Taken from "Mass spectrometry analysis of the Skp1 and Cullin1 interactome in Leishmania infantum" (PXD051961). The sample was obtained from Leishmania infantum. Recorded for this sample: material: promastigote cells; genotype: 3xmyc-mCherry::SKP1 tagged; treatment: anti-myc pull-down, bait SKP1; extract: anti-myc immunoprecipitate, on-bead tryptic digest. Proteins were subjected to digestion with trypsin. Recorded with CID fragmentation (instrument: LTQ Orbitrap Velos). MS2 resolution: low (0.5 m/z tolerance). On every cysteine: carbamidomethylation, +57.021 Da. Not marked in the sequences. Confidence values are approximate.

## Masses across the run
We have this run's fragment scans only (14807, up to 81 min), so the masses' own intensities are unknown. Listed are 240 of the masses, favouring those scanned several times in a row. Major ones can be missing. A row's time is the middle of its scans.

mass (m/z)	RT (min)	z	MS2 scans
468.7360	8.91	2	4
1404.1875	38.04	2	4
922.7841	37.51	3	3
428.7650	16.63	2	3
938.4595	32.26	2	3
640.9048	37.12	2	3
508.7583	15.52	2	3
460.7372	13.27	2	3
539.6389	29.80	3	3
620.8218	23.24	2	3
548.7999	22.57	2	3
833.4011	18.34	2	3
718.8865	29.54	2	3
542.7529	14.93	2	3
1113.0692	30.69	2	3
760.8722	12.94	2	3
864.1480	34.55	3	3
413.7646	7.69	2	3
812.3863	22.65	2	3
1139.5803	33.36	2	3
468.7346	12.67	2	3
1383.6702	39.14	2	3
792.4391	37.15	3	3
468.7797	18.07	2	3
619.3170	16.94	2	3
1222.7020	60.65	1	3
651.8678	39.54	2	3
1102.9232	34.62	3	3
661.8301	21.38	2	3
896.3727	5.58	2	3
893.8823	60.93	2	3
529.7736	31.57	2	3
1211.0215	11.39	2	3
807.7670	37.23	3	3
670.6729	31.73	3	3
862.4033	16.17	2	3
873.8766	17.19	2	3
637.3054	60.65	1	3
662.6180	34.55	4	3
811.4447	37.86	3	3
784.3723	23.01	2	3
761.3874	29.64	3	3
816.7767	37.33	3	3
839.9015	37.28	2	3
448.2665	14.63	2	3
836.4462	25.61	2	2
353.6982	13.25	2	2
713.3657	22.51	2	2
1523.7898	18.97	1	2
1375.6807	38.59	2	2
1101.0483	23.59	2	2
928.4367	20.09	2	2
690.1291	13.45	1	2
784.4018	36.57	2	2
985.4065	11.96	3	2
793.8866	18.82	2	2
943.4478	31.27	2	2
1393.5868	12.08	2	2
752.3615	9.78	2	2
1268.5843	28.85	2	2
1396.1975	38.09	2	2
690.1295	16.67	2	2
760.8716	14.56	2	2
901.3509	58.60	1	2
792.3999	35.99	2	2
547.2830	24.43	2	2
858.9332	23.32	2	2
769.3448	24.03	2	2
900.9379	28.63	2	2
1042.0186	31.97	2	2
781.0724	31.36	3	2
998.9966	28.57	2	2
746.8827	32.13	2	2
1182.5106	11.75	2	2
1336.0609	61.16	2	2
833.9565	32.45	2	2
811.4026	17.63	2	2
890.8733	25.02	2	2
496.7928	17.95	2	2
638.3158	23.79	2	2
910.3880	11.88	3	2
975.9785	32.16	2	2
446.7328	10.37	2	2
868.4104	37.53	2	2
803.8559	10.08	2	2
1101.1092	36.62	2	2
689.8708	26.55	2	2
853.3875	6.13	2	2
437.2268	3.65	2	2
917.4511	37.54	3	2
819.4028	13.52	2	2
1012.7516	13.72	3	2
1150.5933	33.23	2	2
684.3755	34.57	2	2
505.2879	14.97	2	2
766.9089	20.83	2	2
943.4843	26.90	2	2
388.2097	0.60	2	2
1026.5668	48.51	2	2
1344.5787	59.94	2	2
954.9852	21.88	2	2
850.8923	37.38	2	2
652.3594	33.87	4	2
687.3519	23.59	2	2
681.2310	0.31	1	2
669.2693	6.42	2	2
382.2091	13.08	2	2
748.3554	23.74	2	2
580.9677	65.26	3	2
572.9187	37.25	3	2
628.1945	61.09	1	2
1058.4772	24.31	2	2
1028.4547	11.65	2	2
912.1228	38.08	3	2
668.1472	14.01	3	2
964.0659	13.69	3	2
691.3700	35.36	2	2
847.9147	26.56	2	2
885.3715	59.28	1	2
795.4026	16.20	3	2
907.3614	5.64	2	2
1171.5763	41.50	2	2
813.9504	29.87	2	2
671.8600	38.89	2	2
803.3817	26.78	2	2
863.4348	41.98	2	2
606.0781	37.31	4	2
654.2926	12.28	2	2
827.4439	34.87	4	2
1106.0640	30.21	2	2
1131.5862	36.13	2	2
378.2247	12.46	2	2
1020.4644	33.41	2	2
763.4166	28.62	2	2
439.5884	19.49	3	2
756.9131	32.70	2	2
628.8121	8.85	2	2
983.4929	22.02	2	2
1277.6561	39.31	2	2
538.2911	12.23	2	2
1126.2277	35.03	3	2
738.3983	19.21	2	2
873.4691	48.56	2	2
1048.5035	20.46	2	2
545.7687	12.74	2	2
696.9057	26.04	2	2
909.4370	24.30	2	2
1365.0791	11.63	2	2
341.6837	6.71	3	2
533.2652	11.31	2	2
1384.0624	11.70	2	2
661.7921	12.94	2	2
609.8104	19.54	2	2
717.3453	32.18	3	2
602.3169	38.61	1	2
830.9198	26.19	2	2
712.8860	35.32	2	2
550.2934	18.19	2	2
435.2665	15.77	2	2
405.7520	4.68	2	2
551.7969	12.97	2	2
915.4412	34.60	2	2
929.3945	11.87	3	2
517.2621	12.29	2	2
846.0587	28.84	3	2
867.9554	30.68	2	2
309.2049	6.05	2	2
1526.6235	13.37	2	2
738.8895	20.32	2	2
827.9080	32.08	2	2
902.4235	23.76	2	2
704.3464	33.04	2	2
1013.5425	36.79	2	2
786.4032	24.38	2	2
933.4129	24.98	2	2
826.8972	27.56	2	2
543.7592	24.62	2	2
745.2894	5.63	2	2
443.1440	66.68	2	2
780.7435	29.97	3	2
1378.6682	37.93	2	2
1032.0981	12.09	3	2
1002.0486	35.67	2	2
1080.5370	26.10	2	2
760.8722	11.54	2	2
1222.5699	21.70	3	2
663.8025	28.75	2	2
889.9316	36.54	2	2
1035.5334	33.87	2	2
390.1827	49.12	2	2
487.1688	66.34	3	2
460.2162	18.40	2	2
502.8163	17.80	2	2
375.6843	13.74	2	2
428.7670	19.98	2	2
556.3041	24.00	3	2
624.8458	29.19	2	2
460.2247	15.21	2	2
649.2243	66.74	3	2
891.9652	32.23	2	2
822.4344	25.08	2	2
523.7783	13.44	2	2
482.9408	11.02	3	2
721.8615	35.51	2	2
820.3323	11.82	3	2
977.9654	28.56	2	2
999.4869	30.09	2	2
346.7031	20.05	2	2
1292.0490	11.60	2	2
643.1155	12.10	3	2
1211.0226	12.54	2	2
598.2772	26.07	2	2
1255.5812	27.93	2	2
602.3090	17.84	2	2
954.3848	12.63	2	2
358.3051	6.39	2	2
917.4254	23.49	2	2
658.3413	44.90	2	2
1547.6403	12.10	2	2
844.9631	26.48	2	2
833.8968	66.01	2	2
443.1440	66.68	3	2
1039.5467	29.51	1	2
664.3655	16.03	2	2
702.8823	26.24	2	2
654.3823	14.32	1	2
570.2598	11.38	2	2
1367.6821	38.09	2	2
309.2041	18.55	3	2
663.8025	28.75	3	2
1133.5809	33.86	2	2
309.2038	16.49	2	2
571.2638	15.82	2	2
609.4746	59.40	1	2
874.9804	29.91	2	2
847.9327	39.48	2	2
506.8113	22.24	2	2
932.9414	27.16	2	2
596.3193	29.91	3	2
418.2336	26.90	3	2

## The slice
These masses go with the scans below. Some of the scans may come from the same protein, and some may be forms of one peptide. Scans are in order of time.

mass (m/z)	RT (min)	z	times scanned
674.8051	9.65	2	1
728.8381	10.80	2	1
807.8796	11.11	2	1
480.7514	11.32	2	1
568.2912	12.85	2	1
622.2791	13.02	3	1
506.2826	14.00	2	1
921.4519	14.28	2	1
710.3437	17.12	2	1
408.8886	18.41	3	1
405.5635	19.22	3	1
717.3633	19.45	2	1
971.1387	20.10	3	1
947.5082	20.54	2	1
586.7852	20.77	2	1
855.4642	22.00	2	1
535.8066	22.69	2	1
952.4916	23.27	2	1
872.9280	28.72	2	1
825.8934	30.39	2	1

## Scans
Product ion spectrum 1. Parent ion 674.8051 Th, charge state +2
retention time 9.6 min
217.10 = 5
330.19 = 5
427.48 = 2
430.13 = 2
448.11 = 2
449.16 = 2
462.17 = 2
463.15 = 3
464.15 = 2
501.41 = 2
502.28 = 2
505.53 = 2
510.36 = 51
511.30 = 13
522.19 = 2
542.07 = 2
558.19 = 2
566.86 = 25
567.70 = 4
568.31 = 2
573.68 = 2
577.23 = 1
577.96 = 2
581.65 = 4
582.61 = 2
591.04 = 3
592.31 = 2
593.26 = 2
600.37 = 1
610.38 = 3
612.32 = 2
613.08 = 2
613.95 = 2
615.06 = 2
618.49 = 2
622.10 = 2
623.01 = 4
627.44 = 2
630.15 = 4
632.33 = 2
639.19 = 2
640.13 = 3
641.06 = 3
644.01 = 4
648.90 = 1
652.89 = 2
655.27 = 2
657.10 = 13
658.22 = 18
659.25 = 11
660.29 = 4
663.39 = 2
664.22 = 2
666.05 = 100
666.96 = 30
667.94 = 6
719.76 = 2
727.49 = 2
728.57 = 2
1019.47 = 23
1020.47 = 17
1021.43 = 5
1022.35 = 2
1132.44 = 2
Assignment: SELPSGDASESNR (95%)
Protein: Carbamoyl phosphate synthase arginine-specific large chain (LINF_160011200, A0A6L0WXK5)
Fragment annotation: y6 (663.39) | y10 (1019.47) | y10++ (510.36) | y11++ (566.86) | b2 (217.10) | b3 (330.19) | a7 (658.22) | precursor-H2O++ (666.05) | y10 M+1 (1020.47)

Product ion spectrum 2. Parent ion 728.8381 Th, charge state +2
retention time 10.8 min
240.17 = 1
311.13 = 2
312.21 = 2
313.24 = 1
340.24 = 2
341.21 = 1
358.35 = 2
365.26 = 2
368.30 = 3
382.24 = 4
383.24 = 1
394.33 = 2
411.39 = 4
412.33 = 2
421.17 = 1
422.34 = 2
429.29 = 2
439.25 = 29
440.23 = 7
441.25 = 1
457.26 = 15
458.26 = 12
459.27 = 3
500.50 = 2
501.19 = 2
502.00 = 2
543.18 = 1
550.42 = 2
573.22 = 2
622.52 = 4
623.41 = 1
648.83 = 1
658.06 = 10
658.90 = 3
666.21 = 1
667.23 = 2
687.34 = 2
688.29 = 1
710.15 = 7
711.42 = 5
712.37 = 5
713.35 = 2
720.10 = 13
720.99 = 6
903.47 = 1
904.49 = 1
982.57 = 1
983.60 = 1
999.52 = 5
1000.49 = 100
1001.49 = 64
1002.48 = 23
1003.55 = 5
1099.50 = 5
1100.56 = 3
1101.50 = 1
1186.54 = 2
Assignment: AAAGSVPSENDPADR (99%)
Protein: Tetratricopeptide_repeat_-_putative (LINF_210010900, A0A6L0XCD5)
Fragment annotation: y4 (458.26) | y5 (573.22) | y6 (687.34) | y9 (1000.49) | y10 (1099.50) | y11 (1186.54) | y12++ (622.52) | y13++ (658.06) | b6 (457.26) | b11 (999.52) | b5-H2O (340.24) | b6-H2O (439.25) | a6 (429.29) | precursor-H2O++ (720.10) | y4 M+1 (459.27) | y9 M+1 (1001.49) | y10 M+1 (1100.56)

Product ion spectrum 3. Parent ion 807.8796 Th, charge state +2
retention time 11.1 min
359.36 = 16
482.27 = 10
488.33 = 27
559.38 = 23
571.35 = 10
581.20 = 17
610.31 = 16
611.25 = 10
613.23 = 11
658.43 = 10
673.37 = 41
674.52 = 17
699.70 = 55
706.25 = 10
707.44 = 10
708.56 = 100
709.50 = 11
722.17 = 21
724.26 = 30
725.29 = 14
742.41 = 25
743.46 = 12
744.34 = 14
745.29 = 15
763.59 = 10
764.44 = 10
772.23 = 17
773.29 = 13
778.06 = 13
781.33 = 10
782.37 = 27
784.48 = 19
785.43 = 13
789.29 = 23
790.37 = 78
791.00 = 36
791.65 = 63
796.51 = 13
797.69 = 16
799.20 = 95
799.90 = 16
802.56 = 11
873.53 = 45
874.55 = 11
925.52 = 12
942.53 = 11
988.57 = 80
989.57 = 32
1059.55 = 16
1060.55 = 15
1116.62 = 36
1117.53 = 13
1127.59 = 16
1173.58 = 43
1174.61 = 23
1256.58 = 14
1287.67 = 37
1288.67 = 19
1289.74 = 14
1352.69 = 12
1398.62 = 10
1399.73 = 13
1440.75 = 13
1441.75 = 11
Assignment: AQQNGGADAENAELAR (99%)
Protein: V-type proton ATPase subunit G (LINF_230008700, A0A6L0XDP8)
Fragment annotation: y3 (359.36) | y4 (488.33) | y5 (559.38) | y6 (673.37) | y7 (802.56) | y8 (873.53) | y9 (988.57) | y10 (1059.55) | y11 (1116.62) | y12 (1173.58) | y13 (1287.67) | y14++ (708.56) | b8 (742.41) | b10 (942.53) | b12 (1127.59) | b13 (1256.58) | b15 (1440.75) | y7-H2O (784.48) | b5-NH3 (482.27) | b7-NH3 (610.31) | b10-NH3 (925.52) | b14-NH3 (1352.69) | precursor-H2O++ (799.20) | y6 M+1 (674.52) | b8 M+1 (743.46) | y8 M+1 (874.55) | y9 M+1 (989.57) | y11 M+1 (1117.53) | y12 M+1 (1174.61) | y13 M+1 (1288.67) | b15 M+1 (1441.75)

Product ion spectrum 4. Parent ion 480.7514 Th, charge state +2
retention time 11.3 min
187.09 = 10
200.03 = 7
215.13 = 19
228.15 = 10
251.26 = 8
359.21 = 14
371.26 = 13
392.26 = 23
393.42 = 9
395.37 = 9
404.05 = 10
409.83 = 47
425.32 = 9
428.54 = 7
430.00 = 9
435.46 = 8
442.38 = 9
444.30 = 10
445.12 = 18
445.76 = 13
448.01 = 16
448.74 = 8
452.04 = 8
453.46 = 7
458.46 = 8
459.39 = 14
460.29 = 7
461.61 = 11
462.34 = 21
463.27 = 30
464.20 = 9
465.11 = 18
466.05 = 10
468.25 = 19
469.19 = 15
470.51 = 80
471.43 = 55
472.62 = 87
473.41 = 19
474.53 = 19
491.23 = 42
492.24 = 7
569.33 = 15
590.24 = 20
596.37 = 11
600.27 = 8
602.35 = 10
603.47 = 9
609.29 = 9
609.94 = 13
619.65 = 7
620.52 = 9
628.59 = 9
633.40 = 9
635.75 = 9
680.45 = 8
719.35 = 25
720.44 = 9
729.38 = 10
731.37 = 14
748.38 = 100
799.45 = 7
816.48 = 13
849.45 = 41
Assignment: AAVEVVCGR (99%)
Protein: Voltage-dependent_anion-selective_channel_-_putative (LINF_020009800, A0A6L0WP70)
Fragment annotation: y3 (392.26) | y4 (491.23) | y5 (590.24) | y6 (719.35) | y7++ (409.83) | b4 (371.26) | b5 (470.51) | b6 (569.33) | b7 (729.38) | y2-NH3 (215.13) | precursor-NH3++ (472.62) | y4 M+1 (492.24) | y6 M+1 (720.44)

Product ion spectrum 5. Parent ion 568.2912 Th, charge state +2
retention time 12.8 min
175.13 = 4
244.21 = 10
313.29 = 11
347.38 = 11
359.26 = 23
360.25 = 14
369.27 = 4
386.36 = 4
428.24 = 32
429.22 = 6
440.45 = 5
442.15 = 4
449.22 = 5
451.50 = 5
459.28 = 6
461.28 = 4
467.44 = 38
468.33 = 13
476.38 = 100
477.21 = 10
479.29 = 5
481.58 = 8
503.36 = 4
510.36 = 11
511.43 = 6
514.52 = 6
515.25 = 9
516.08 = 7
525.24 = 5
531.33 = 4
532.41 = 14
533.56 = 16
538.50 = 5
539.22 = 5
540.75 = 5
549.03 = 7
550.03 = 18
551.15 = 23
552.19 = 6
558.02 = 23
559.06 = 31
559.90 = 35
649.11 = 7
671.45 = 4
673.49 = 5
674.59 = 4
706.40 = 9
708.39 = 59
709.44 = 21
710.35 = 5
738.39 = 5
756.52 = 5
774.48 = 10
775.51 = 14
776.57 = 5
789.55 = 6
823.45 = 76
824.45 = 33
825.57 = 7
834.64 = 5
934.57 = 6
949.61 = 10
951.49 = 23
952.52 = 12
Assignment: ALQDPTYTAR (99%)
Protein: Hypothetical_protein_-_conserved (LINF_190017000, A0A6L0XFL6)
Fragment annotation: y1 (175.13) | y3 (347.38) | y4 (510.36) | y6 (708.39) | y7 (823.45) | y8 (951.49) | y8++ (476.38) | b3 (313.29) | b4 (428.24) | b5 (525.24) | b7 (789.55) | y8-NH3 (934.57) | y8-H2O++ (467.44) | precursor-H2O++ (559.06) | b4 M+1 (429.22) | y6 M+1 (709.44) | y7 M+1 (824.45) | y8 M+1 (952.52)

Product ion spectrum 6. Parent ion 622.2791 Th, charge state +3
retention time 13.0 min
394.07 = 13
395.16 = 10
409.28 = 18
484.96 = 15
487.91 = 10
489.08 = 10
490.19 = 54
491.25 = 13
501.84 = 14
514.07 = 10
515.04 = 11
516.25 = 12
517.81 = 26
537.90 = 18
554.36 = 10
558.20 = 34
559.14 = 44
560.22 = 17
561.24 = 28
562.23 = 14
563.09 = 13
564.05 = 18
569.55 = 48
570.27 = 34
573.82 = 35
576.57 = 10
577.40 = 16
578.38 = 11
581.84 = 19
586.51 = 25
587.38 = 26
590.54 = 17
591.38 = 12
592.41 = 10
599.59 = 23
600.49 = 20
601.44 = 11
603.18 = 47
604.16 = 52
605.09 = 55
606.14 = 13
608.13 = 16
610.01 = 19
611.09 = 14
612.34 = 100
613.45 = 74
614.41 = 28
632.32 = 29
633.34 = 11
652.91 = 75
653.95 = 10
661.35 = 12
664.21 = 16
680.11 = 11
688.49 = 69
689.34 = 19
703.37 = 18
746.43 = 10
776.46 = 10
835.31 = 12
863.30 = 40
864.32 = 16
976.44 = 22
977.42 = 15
Assignment: TAEQESTSEAQAAAGEER (90%)
Protein: Hypothetical_protein_-_conserved (LINF_190017000, A0A6L0XFL6)
Fragment annotation: y4 (490.19) | y5 (561.24) | y6 (632.32) | y7 (703.37) | y10++ (516.25) | b5 (559.14) | b10++ (517.81) | b11++ (581.84) | b13++ (652.91) | b14++ (688.49) | y4 M+1 (491.25) | b5 M+1 (560.22) | y5 M+1 (562.23) | y6 M+1 (633.34)

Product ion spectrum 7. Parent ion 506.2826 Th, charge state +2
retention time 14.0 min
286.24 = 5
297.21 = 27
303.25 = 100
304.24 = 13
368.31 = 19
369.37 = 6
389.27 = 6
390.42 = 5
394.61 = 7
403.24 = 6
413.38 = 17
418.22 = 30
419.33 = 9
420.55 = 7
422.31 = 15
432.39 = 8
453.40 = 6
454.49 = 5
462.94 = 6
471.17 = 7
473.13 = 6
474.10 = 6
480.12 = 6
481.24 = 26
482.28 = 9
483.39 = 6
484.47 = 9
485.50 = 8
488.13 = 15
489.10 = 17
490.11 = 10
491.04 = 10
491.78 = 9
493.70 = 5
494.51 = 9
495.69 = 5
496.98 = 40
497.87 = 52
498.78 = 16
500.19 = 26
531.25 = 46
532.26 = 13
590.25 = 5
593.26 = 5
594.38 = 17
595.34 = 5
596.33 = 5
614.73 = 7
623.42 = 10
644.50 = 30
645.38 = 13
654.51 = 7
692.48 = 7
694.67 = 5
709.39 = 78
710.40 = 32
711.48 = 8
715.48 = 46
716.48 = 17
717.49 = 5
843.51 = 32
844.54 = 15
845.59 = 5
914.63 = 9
Assignment: PAQALLDQR (99%)
Protein: Tetratricopeptide_repeat_-_putative (LINF_210010900, A0A6L0XCD5)
Fragment annotation: y2 (303.25) | y3 (418.22) | y4 (531.25) | y5 (644.50) | y6 (715.48) | y7 (843.51) | y7++ (422.31) | y8 (914.63) | b3 (297.21) | b4 (368.31) | b5 (481.24) | b6 (594.38) | b7 (709.39) | y2-NH3 (286.24) | b7-NH3 (692.48) | precursor-H2O++ (496.98) | b4 M+1 (369.37) | y3 M+1 (419.33) | b5 M+1 (482.28) | y4 M+1 (532.26) | b6 M+1 (595.34) | y5 M+1 (645.38) | b7 M+1 (710.40) | y6 M+1 (716.48) | y7 M+1 (844.54)

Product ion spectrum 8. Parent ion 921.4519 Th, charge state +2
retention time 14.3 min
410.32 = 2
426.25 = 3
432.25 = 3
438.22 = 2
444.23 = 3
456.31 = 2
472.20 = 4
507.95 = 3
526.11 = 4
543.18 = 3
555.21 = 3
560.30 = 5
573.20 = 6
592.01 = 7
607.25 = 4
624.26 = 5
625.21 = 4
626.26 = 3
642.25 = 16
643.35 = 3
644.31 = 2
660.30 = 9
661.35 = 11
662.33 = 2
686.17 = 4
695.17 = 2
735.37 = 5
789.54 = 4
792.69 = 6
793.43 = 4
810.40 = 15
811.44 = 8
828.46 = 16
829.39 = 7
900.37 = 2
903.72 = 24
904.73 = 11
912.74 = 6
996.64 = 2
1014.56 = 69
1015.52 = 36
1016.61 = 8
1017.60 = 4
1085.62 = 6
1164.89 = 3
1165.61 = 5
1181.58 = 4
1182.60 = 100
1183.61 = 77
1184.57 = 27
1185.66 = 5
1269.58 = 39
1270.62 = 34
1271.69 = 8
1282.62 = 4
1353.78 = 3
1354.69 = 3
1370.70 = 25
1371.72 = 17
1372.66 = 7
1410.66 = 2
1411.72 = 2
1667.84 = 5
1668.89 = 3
Assignment: AGEDVTSPAPQQTQSGIR (99%)
Protein: Probable eukaryotic initiation factor 4A (LINJ_35_3150, A4IBK1)
Fragment annotation: y4 (432.25) | y5 (560.30) | y6 (661.35) | y7 (789.54) | y9 (1014.56) | y9++ (507.95) | y10 (1085.62) | y11 (1182.60) | y11++ (592.01) | y12 (1269.58) | y13 (1370.70) | y14++ (735.37) | b5 (472.20) | b6 (573.20) | b7 (660.30) | b9 (828.46) | b12 (1181.58) | b13 (1282.62) | b14 (1410.66) | b17 (1667.84) | y8-NH3 (900.37) | y9-H2O (996.64) | y11-NH3 (1165.61) | b6-H2O (555.21) | b7-H2O (642.25) | b9-H2O (810.40) | a5 (444.23) | y6 M+1 (662.33) | b9-H2O M+1 (811.44) | b9 M+1 (829.39) | y9 M+1 (1015.52) | y11 M+1 (1183.61) | y12 M+1 (1270.62) | y13 M+1 (1371.72) | b14 M+1 (1411.72) | b17 M+1 (1668.89)

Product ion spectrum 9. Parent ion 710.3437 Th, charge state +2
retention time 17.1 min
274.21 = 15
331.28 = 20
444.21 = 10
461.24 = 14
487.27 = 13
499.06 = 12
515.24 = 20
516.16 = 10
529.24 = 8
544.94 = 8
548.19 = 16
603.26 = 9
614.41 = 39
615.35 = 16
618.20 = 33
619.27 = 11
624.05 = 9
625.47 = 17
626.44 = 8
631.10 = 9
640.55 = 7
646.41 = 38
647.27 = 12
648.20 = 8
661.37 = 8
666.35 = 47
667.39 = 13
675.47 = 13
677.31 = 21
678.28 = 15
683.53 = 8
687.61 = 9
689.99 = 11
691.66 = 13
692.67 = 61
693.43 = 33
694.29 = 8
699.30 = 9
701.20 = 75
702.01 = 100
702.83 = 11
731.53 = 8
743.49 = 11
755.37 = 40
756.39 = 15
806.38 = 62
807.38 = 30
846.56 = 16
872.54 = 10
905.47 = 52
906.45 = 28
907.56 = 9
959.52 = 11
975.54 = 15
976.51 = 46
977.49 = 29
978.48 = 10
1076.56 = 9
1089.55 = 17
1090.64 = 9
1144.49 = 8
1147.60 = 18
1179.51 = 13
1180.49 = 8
Assignment: LGCLAVEESNAEK (99%)
Protein: Hypothetical_protein_-_conserved (LINF_140020700, A0A6L0WVU1)
Fragment annotation: y4 (461.24) | y5 (548.19) | y6 (677.31) | y7 (806.38) | y8 (905.47) | y9 (976.51) | y10 (1089.55) | y11++ (625.47) | b3 (331.28) | b4 (444.21) | b5 (515.24) | b6 (614.41) | b7 (743.49) | b8 (872.54) | b9 (959.52) | b11 (1144.49) | a5 (487.27) | precursor-H2O++ (701.20) | b6 M+1 (615.35) | y7 M+1 (807.38) | y8 M+1 (906.45) | y9 M+1 (977.49) | y10 M+1 (1090.64)

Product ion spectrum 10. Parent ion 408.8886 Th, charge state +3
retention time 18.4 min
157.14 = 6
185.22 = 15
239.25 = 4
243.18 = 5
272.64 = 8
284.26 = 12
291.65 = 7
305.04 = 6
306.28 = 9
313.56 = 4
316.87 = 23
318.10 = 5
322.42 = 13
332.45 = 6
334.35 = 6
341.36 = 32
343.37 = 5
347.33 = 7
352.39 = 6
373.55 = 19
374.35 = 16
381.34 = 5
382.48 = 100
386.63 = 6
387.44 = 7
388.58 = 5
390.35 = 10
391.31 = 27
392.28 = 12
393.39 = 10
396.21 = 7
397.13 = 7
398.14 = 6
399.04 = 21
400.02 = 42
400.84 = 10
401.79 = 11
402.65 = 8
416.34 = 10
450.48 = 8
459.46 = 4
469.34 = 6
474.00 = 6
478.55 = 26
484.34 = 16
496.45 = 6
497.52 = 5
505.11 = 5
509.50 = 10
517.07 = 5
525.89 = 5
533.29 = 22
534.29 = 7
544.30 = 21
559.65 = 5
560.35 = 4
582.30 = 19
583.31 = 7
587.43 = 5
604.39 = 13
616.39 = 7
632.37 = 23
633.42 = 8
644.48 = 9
Assignment: HAPFEVQQLR (99%)
Protein: Hypothetical_protein_-_conserved (LINF_290005300, A0A6L0XIJ0)
Fragment annotation: y3 (416.34) | y4++ (272.64) | y5++ (322.42) | b3 (306.28) | b5 (582.30) | b6++ (341.36) | y4 or y9++ (544.30) | b5 M+1 (583.31)

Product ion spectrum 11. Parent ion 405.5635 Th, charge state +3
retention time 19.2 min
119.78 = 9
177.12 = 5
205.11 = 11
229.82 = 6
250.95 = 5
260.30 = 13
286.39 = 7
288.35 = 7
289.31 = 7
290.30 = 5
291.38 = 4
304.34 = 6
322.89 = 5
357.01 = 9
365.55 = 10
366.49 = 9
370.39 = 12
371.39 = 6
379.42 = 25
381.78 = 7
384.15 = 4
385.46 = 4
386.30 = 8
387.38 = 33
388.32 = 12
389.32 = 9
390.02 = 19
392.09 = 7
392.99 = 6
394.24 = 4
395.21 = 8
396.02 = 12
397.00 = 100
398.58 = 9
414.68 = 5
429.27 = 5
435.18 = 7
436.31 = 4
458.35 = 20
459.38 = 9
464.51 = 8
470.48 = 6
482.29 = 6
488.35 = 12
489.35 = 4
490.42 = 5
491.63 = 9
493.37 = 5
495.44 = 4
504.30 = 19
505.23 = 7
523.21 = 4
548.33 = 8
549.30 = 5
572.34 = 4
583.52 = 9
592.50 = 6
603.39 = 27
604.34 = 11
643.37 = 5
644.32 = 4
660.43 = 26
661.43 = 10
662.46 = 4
Assignment: GKAEEELAVLR (95%)
Protein: Tetratricopeptide_repeat_-_putative (LINF_210010900, A0A6L0XCD5)
Fragment annotation: y2 (288.35) | y3 (387.38) | y4 (458.35) | y5++ (286.39) | b4 (386.30) | b7++ (379.42) | b9++ (464.51) | b7-H2O++ or y3-NH3 (370.39) | y3 M+1 (388.32)

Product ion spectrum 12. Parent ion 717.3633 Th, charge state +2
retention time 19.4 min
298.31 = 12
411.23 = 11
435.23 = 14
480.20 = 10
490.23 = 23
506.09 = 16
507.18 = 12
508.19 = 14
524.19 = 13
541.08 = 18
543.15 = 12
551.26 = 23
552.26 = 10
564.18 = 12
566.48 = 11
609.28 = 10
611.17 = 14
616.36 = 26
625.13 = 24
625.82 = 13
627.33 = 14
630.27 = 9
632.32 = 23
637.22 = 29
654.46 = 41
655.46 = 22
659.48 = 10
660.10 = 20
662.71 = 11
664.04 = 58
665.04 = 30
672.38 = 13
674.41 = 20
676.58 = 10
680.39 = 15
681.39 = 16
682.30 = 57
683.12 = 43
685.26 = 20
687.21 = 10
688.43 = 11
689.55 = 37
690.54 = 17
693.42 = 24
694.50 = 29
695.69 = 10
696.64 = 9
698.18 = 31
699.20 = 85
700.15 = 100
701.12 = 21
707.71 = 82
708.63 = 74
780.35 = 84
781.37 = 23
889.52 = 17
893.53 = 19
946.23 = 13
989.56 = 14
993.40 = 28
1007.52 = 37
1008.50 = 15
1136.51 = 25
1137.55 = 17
Assignment: ALIENISEESGSGK (99%)
Protein: Hypothetical_protein_-_conserved (LINF_340052400, A0A6L0XPY4)
Fragment annotation: y5 (435.23) | y6 (564.18) | y7 (693.42) | y8 (780.35) | y9 (893.53) | y10 (1007.52) | y11 (1136.51) | y13++ (682.30) | b3 (298.31) | b6 (654.46) | b6 M+1 (655.46) | y8 M+1 (781.37) | y10 M+1 (1008.50) | y11 M+1 (1137.55)

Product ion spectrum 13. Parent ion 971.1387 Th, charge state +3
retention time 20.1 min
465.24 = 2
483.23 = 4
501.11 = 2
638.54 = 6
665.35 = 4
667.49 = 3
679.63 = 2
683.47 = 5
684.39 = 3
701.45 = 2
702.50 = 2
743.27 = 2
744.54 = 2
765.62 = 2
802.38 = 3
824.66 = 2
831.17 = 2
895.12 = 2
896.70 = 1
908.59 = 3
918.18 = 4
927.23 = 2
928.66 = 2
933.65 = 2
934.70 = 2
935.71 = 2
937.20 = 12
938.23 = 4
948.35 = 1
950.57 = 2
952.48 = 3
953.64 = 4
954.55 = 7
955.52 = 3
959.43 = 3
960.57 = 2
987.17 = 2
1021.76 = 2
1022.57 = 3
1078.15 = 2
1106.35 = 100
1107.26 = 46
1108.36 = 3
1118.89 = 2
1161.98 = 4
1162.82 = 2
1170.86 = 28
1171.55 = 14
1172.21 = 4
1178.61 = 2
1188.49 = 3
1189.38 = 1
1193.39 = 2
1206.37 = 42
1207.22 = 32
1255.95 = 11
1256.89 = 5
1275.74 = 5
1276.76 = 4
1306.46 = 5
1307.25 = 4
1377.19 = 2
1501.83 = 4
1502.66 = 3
Assignment: AASATVAEPAAVPAAAETPADDAGQPHAPEK (90%)
Protein: Splicing_factor_ptsr1-like_protein (LINF_070014900, A0A6L0WKV8)
Fragment annotation: y19++ (937.20) | y23++ (1106.35) | y24++ (1170.86) | y25++ (1206.37) | y26++ (1255.95) | y27++ (1306.46) | b6 (501.11) | b8 (701.45) | b6-H2O (483.23) | b8-H2O (683.47)

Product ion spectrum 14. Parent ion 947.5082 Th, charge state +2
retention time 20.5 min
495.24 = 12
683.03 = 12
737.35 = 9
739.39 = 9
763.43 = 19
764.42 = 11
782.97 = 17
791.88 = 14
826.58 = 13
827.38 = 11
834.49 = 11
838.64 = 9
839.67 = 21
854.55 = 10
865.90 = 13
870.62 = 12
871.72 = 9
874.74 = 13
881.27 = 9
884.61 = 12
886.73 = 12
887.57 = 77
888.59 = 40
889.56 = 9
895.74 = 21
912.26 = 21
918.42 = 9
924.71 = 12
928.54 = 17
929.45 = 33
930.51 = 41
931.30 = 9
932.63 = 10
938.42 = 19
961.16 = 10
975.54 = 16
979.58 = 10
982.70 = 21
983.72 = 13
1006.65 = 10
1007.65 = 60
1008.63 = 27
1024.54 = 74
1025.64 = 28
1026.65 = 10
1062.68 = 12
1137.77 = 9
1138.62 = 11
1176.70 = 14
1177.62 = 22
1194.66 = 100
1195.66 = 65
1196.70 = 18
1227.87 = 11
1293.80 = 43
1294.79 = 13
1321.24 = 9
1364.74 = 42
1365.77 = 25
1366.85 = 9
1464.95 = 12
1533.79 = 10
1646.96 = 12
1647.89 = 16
Assignment: ANGSTVAVGIHPSNVEITK (99%)
Protein: 60S_ribosomal_protein_L26_-_putative (LINF_240026700, A0A6L0XFM0)
Fragment annotation: y8 (887.57) | y9 (1024.54) | y10 (1137.77) | y11 (1194.66) | y12 (1293.80) | y13 (1364.74) | y13++ (683.03) | y15++ (782.97) | y16++ (826.58) | y18++ (912.26) | b11 (1007.65) | b16 (1533.79) | b17 (1646.96) | y11-H2O (1176.70) | y11-NH3 (1177.62) | b9-H2O (739.39) | a11 (979.58) | precursor-H2O++ (938.42) | y8 M+1 (888.59) | b11 M+1 (1008.63) | y9 M+1 (1025.64) | y11 M+1 (1195.66) | y12 M+1 (1294.79) | y13 M+1 (1365.77)

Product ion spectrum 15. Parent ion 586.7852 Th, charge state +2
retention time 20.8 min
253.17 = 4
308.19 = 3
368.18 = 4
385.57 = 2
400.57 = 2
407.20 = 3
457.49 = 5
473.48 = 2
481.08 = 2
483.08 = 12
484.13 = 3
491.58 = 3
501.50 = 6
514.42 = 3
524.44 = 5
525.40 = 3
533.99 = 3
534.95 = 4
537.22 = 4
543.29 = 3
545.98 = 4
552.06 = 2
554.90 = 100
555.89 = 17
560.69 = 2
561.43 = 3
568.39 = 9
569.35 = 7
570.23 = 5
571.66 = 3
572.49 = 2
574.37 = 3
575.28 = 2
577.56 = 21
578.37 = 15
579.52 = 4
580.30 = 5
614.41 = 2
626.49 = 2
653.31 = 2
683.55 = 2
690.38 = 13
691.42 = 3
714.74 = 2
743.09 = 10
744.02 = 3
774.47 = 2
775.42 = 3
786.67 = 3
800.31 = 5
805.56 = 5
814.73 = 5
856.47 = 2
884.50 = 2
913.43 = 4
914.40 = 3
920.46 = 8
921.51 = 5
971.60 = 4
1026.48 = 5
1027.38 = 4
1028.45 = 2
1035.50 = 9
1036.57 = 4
Assignment: HDDDIGM(+15.99)LLK (99%)
Protein: Histone H2A (H2A5, Q8WT33)
Fragment annotation: y6 (690.38) | y7 (805.56) | y8 (920.46) | y9 (1035.50) | b2 (253.17) | b3 (368.18) | b4 (483.08) | b6 (653.31) | b7 (800.31) | b8 (913.43) | b9 (1026.48) | b4 M+1 (484.13) | y6 M+1 (691.42) | y8 M+1 (921.51) | b9 M+1 (1027.38) | y9 M+1 (1036.57)

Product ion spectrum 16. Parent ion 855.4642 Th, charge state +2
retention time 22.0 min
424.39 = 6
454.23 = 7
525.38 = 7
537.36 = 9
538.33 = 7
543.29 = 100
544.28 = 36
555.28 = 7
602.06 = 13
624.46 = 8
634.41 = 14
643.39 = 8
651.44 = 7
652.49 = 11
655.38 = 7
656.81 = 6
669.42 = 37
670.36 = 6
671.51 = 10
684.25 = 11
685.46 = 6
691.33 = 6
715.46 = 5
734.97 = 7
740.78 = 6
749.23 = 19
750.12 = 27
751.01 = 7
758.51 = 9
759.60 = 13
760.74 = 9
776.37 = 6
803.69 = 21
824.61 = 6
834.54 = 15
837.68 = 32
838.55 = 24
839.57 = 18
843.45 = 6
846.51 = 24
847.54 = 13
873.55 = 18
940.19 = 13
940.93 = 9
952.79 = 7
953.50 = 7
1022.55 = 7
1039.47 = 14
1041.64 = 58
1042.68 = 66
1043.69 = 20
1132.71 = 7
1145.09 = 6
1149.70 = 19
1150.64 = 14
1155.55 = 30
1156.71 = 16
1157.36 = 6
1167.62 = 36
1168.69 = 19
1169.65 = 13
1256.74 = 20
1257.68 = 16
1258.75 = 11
Assignment: VLLGATNPADSQPGTIR (99%)
Protein: Nucleoside diphosphate kinase (LINF_320036700, A0A6L0XYD8)
Fragment annotation: y5 (543.29) | y6 (671.51) | y7 (758.51) | y8 (873.55) | y10 (1041.64) | y11 (1155.55) | y12 (1256.74) | b5 (454.23) | b6 (555.28) | b7 (669.42) | b9 (837.68) | b11 (1039.47) | b12 (1167.62) | y5-H2O (525.38) | b6-H2O (537.36) | b7-H2O (651.44) | b7-NH3 (652.49) | b11-NH3 (1022.55) | b12-H2O (1149.70) | precursor-H2O++ (846.51) | y5 M+1 (544.28) | b7 M+1 (670.36) | y11 M+1 (1156.71) | b12 M+1 (1168.69) | y12 M+1 (1257.68)

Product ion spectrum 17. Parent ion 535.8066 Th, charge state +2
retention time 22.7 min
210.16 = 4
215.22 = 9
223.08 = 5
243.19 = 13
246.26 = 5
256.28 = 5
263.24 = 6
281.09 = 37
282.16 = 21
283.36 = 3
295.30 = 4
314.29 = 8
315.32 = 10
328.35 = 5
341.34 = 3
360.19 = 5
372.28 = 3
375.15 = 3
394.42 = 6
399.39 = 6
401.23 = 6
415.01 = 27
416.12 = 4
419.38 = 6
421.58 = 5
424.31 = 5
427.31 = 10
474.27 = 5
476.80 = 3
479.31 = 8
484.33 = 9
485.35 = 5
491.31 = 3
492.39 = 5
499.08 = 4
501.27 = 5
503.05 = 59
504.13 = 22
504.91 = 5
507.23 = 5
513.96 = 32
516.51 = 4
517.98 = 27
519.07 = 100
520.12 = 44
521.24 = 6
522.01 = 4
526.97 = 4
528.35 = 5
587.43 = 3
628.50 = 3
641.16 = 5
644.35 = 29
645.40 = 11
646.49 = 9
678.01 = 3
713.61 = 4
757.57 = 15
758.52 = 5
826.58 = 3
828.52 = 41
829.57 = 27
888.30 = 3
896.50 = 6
Assignment: IEAICPVLR (90%)
Protein: Splicing_factor_ptsr1-like_protein (LINF_070014900, A0A6L0WKV8)
Fragment annotation: y4 (484.33) | y5 (644.35) | y6 (757.57) | y7 (828.52) | y7++ (415.01) | y8++ (479.31) | b2 (243.19) | b3 (314.29) | b4 (427.31) | b5 (587.43) | b8 (896.50) | a2 (215.22) | y5 M+1 (645.40) | y6 M+1 (758.52) | y7 M+1 (829.57)

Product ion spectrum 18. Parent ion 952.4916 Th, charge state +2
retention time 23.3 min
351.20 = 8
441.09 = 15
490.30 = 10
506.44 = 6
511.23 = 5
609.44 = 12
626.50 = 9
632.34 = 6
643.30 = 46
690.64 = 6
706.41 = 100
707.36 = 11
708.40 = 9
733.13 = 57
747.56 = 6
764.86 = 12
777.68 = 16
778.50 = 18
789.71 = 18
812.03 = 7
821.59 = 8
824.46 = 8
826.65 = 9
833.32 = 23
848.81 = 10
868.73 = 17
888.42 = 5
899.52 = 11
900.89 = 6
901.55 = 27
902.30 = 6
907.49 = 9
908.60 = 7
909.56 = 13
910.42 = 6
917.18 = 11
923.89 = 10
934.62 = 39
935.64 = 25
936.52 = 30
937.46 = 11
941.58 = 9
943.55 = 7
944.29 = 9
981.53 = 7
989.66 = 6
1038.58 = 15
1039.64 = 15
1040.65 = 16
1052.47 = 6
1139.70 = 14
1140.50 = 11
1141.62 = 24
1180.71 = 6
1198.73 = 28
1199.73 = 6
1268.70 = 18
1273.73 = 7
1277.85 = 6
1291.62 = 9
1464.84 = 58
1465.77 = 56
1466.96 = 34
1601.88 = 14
Assignment: APASLPVETGGFAPPAHER (99%)
Protein: Probable eukaryotic initiation factor 4A (LINJ_35_3150, A4IBK1)
Fragment annotation: y5 (609.44) | y6 (706.41) | y7 (777.68) | y9 (981.53) | y10 (1038.58) | y11 (1139.70) | y12 (1268.70) | y14 (1464.84) | y14++ (733.13) | y15++ (789.71) | y16++ (833.32) | y17++ (868.73) | y18++ (917.18) | b13 (1198.73) | y8-NH3 (907.49) | b8-H2O (747.56) | b13-H2O (1180.71) | b14-H2O (1277.85) | precursor-H2O++ (943.55) | y6 M+1 (707.36) | b13 M+1 (1199.73) | y14 M+1 (1465.77)

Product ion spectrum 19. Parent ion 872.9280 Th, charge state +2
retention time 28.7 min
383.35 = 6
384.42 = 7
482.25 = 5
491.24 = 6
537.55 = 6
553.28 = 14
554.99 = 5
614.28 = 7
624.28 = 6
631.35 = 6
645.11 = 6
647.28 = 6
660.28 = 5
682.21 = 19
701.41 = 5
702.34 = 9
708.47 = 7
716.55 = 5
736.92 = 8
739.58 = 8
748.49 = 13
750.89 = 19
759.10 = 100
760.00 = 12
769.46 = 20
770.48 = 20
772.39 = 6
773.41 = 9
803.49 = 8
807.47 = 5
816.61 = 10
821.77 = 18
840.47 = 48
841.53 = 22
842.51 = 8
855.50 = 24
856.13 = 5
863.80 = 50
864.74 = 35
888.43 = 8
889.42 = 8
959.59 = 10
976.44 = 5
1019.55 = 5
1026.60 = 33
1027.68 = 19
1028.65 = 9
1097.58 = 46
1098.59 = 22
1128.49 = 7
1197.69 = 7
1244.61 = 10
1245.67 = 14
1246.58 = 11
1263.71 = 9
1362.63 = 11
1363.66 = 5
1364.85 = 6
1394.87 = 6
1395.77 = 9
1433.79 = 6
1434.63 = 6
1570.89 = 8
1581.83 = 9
Assignment: LDTGNFAWASEAVAHR (99%)
Protein: 40S ribosomal protein S8 (LINF_240026900, A0A6L0XF63)
Fragment annotation: y3 (383.35) | y4 (482.25) | y5 (553.28) | y7 (769.46) | y8 (840.47) | y9 (1026.60) | y10 (1097.58) | y11 (1244.61) | y13++ (708.47) | y14++ (759.10) | y15++ (816.61) | b9 (976.44) | b12 (1263.71) | b13 (1362.63) | b14 (1433.79) | y15-H2O++ (807.47) | b6-NH3 (631.35) | b7-H2O (701.41) | b7-NH3 (702.34) | b8-NH3 (888.43) | b12-H2O (1245.67) | precursor-H2O++ (863.80) | y8 M+1 (841.53) | y9 M+1 (1027.68) | y10 M+1 (1098.59) | b13 M+1 (1363.66) | b14 M+1 (1434.63)

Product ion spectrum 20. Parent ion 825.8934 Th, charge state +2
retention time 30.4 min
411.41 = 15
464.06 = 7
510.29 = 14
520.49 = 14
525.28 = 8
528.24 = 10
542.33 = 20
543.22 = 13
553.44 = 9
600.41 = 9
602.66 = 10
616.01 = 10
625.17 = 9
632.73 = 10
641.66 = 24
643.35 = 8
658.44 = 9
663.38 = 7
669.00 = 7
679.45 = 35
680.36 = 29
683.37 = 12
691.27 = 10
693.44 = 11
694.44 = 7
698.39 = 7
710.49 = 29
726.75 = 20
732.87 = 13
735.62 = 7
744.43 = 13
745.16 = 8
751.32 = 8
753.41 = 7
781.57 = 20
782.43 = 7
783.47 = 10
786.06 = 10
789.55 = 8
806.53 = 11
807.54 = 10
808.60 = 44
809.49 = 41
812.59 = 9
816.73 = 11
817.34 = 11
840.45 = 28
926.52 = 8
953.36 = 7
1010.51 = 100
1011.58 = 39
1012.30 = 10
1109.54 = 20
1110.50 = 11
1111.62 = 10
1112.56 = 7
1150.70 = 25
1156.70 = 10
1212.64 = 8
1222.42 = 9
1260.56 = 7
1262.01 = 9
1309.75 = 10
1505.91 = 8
Assignment: LSDLLVGLCCEDEK (99%)
Protein: Hypothetical_protein_-_conserved (LINF_140020700, A0A6L0WVU1)
Fragment annotation: y4 (520.49) | y6 (840.45) | y7 (953.36) | y8 (1010.51) | y9 (1109.54) | y10 (1222.42) | b5 (542.33) | b6 (641.66) | b7 (698.39) | b11 (1260.56) | y5-NH3 (663.38) | b4-H2O (411.41) | y8 M+1 (1011.58) | y9 M+1 (1110.50)

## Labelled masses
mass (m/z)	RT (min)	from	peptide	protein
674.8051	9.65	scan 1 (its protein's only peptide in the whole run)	SELPSGDASESNR	Carbamoyl phosphate synthase arginine-specific large chain (A0A6L0WXK5) (rests on one peptide)
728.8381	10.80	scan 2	AAAGSVPSENDPADR	Tetratricopeptide_repeat_-_putative (A0A6L0XCD5)
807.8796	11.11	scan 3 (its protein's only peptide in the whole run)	AQQNGGADAENAELAR	V-type proton ATPase subunit G (A0A6L0XDP8) (rests on one peptide)
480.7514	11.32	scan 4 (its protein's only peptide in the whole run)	AAVEVVCGR	Voltage-dependent_anion-selective_channel_-_putative (A0A6L0WP70) (rests on one peptide)
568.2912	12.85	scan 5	ALQDPTYTAR	Hypothetical_protein_-_conserved (A0A6L0XFL6)
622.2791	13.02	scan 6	TAEQESTSEAQAAAGEER	Hypothetical_protein_-_conserved (A0A6L0XFL6)
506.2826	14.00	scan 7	PAQALLDQR	Tetratricopeptide_repeat_-_putative (A0A6L0XCD5)
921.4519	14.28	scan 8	AGEDVTSPAPQQTQSGIR	Probable eukaryotic initiation factor 4A (A4IBK1)
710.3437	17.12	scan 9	LGCLAVEESNAEK	Hypothetical_protein_-_conserved (A0A6L0WVU1)
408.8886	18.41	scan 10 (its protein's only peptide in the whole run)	HAPFEVQQLR	Hypothetical_protein_-_conserved (A0A6L0XIJ0) (rests on one peptide)
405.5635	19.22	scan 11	GKAEEELAVLR	Tetratricopeptide_repeat_-_putative (A0A6L0XCD5)
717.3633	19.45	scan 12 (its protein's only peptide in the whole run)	ALIENISEESGSGK	Hypothetical_protein_-_conserved (A0A6L0XPY4) (rests on one peptide)
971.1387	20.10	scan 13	AASATVAEPAAVPAAAETPADDAGQPHAPEK	Splicing_factor_ptsr1-like_protein (A0A6L0WKV8)
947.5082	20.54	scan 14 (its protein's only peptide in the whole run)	ANGSTVAVGIHPSNVEITK	60S_ribosomal_protein_L26_-_putative (A0A6L0XFM0) (rests on one peptide)
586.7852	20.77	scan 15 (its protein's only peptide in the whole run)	HDDDIGM(+15.99)LLK	H2A5 (rests on one peptide)
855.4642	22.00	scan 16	VLLGATNPADSQPGTIR	Nucleoside diphosphate kinase (A0A6L0XYD8)
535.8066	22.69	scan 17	IEAICPVLR	Splicing_factor_ptsr1-like_protein (A0A6L0WKV8)
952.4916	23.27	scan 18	APASLPVETGGFAPPAHER	Probable eukaryotic initiation factor 4A (A4IBK1)
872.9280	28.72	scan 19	LDTGNFAWASEAVAHR	40S ribosomal protein S8 (A0A6L0XF63)
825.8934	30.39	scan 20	LSDLLVGLCCEDEK	Hypothetical_protein_-_conserved (A0A6L0WVU1)

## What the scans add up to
- Scans 2, 7 and 11: 3 peptides of Tetratricopeptide_repeat_-_putative (LINF_210010900, A0A6L0XCD5). These scans cover residues 377-391, 941-949 and 1141-1151 of its 1154 residues.
- Scans 5 and 6: 2 peptides of Hypothetical_protein_-_conserved (LINF_190017000, A0A6L0XFL6). These scans cover residues 256-265 and 330-347 of its 371 residues.
- Scans 8 and 18: 2 peptides of Probable eukaryotic initiation factor 4A (LINJ_35_3150, A4IBK1). These scans cover residues 159-177 and 403-420 of its 924 residues.
- Scans 9 and 20: 2 peptides of Hypothetical_protein_-_conserved (LINF_140020700, A0A6L0WVU1). These scans cover residues 290-303 and 433-445 of its 670 residues.
- Scans 13 and 17: 2 peptides of Splicing_factor_ptsr1-like_protein (LINF_070014900, A0A6L0WKV8). These scans cover residues 44-74 and 207-215 of its 375 residues.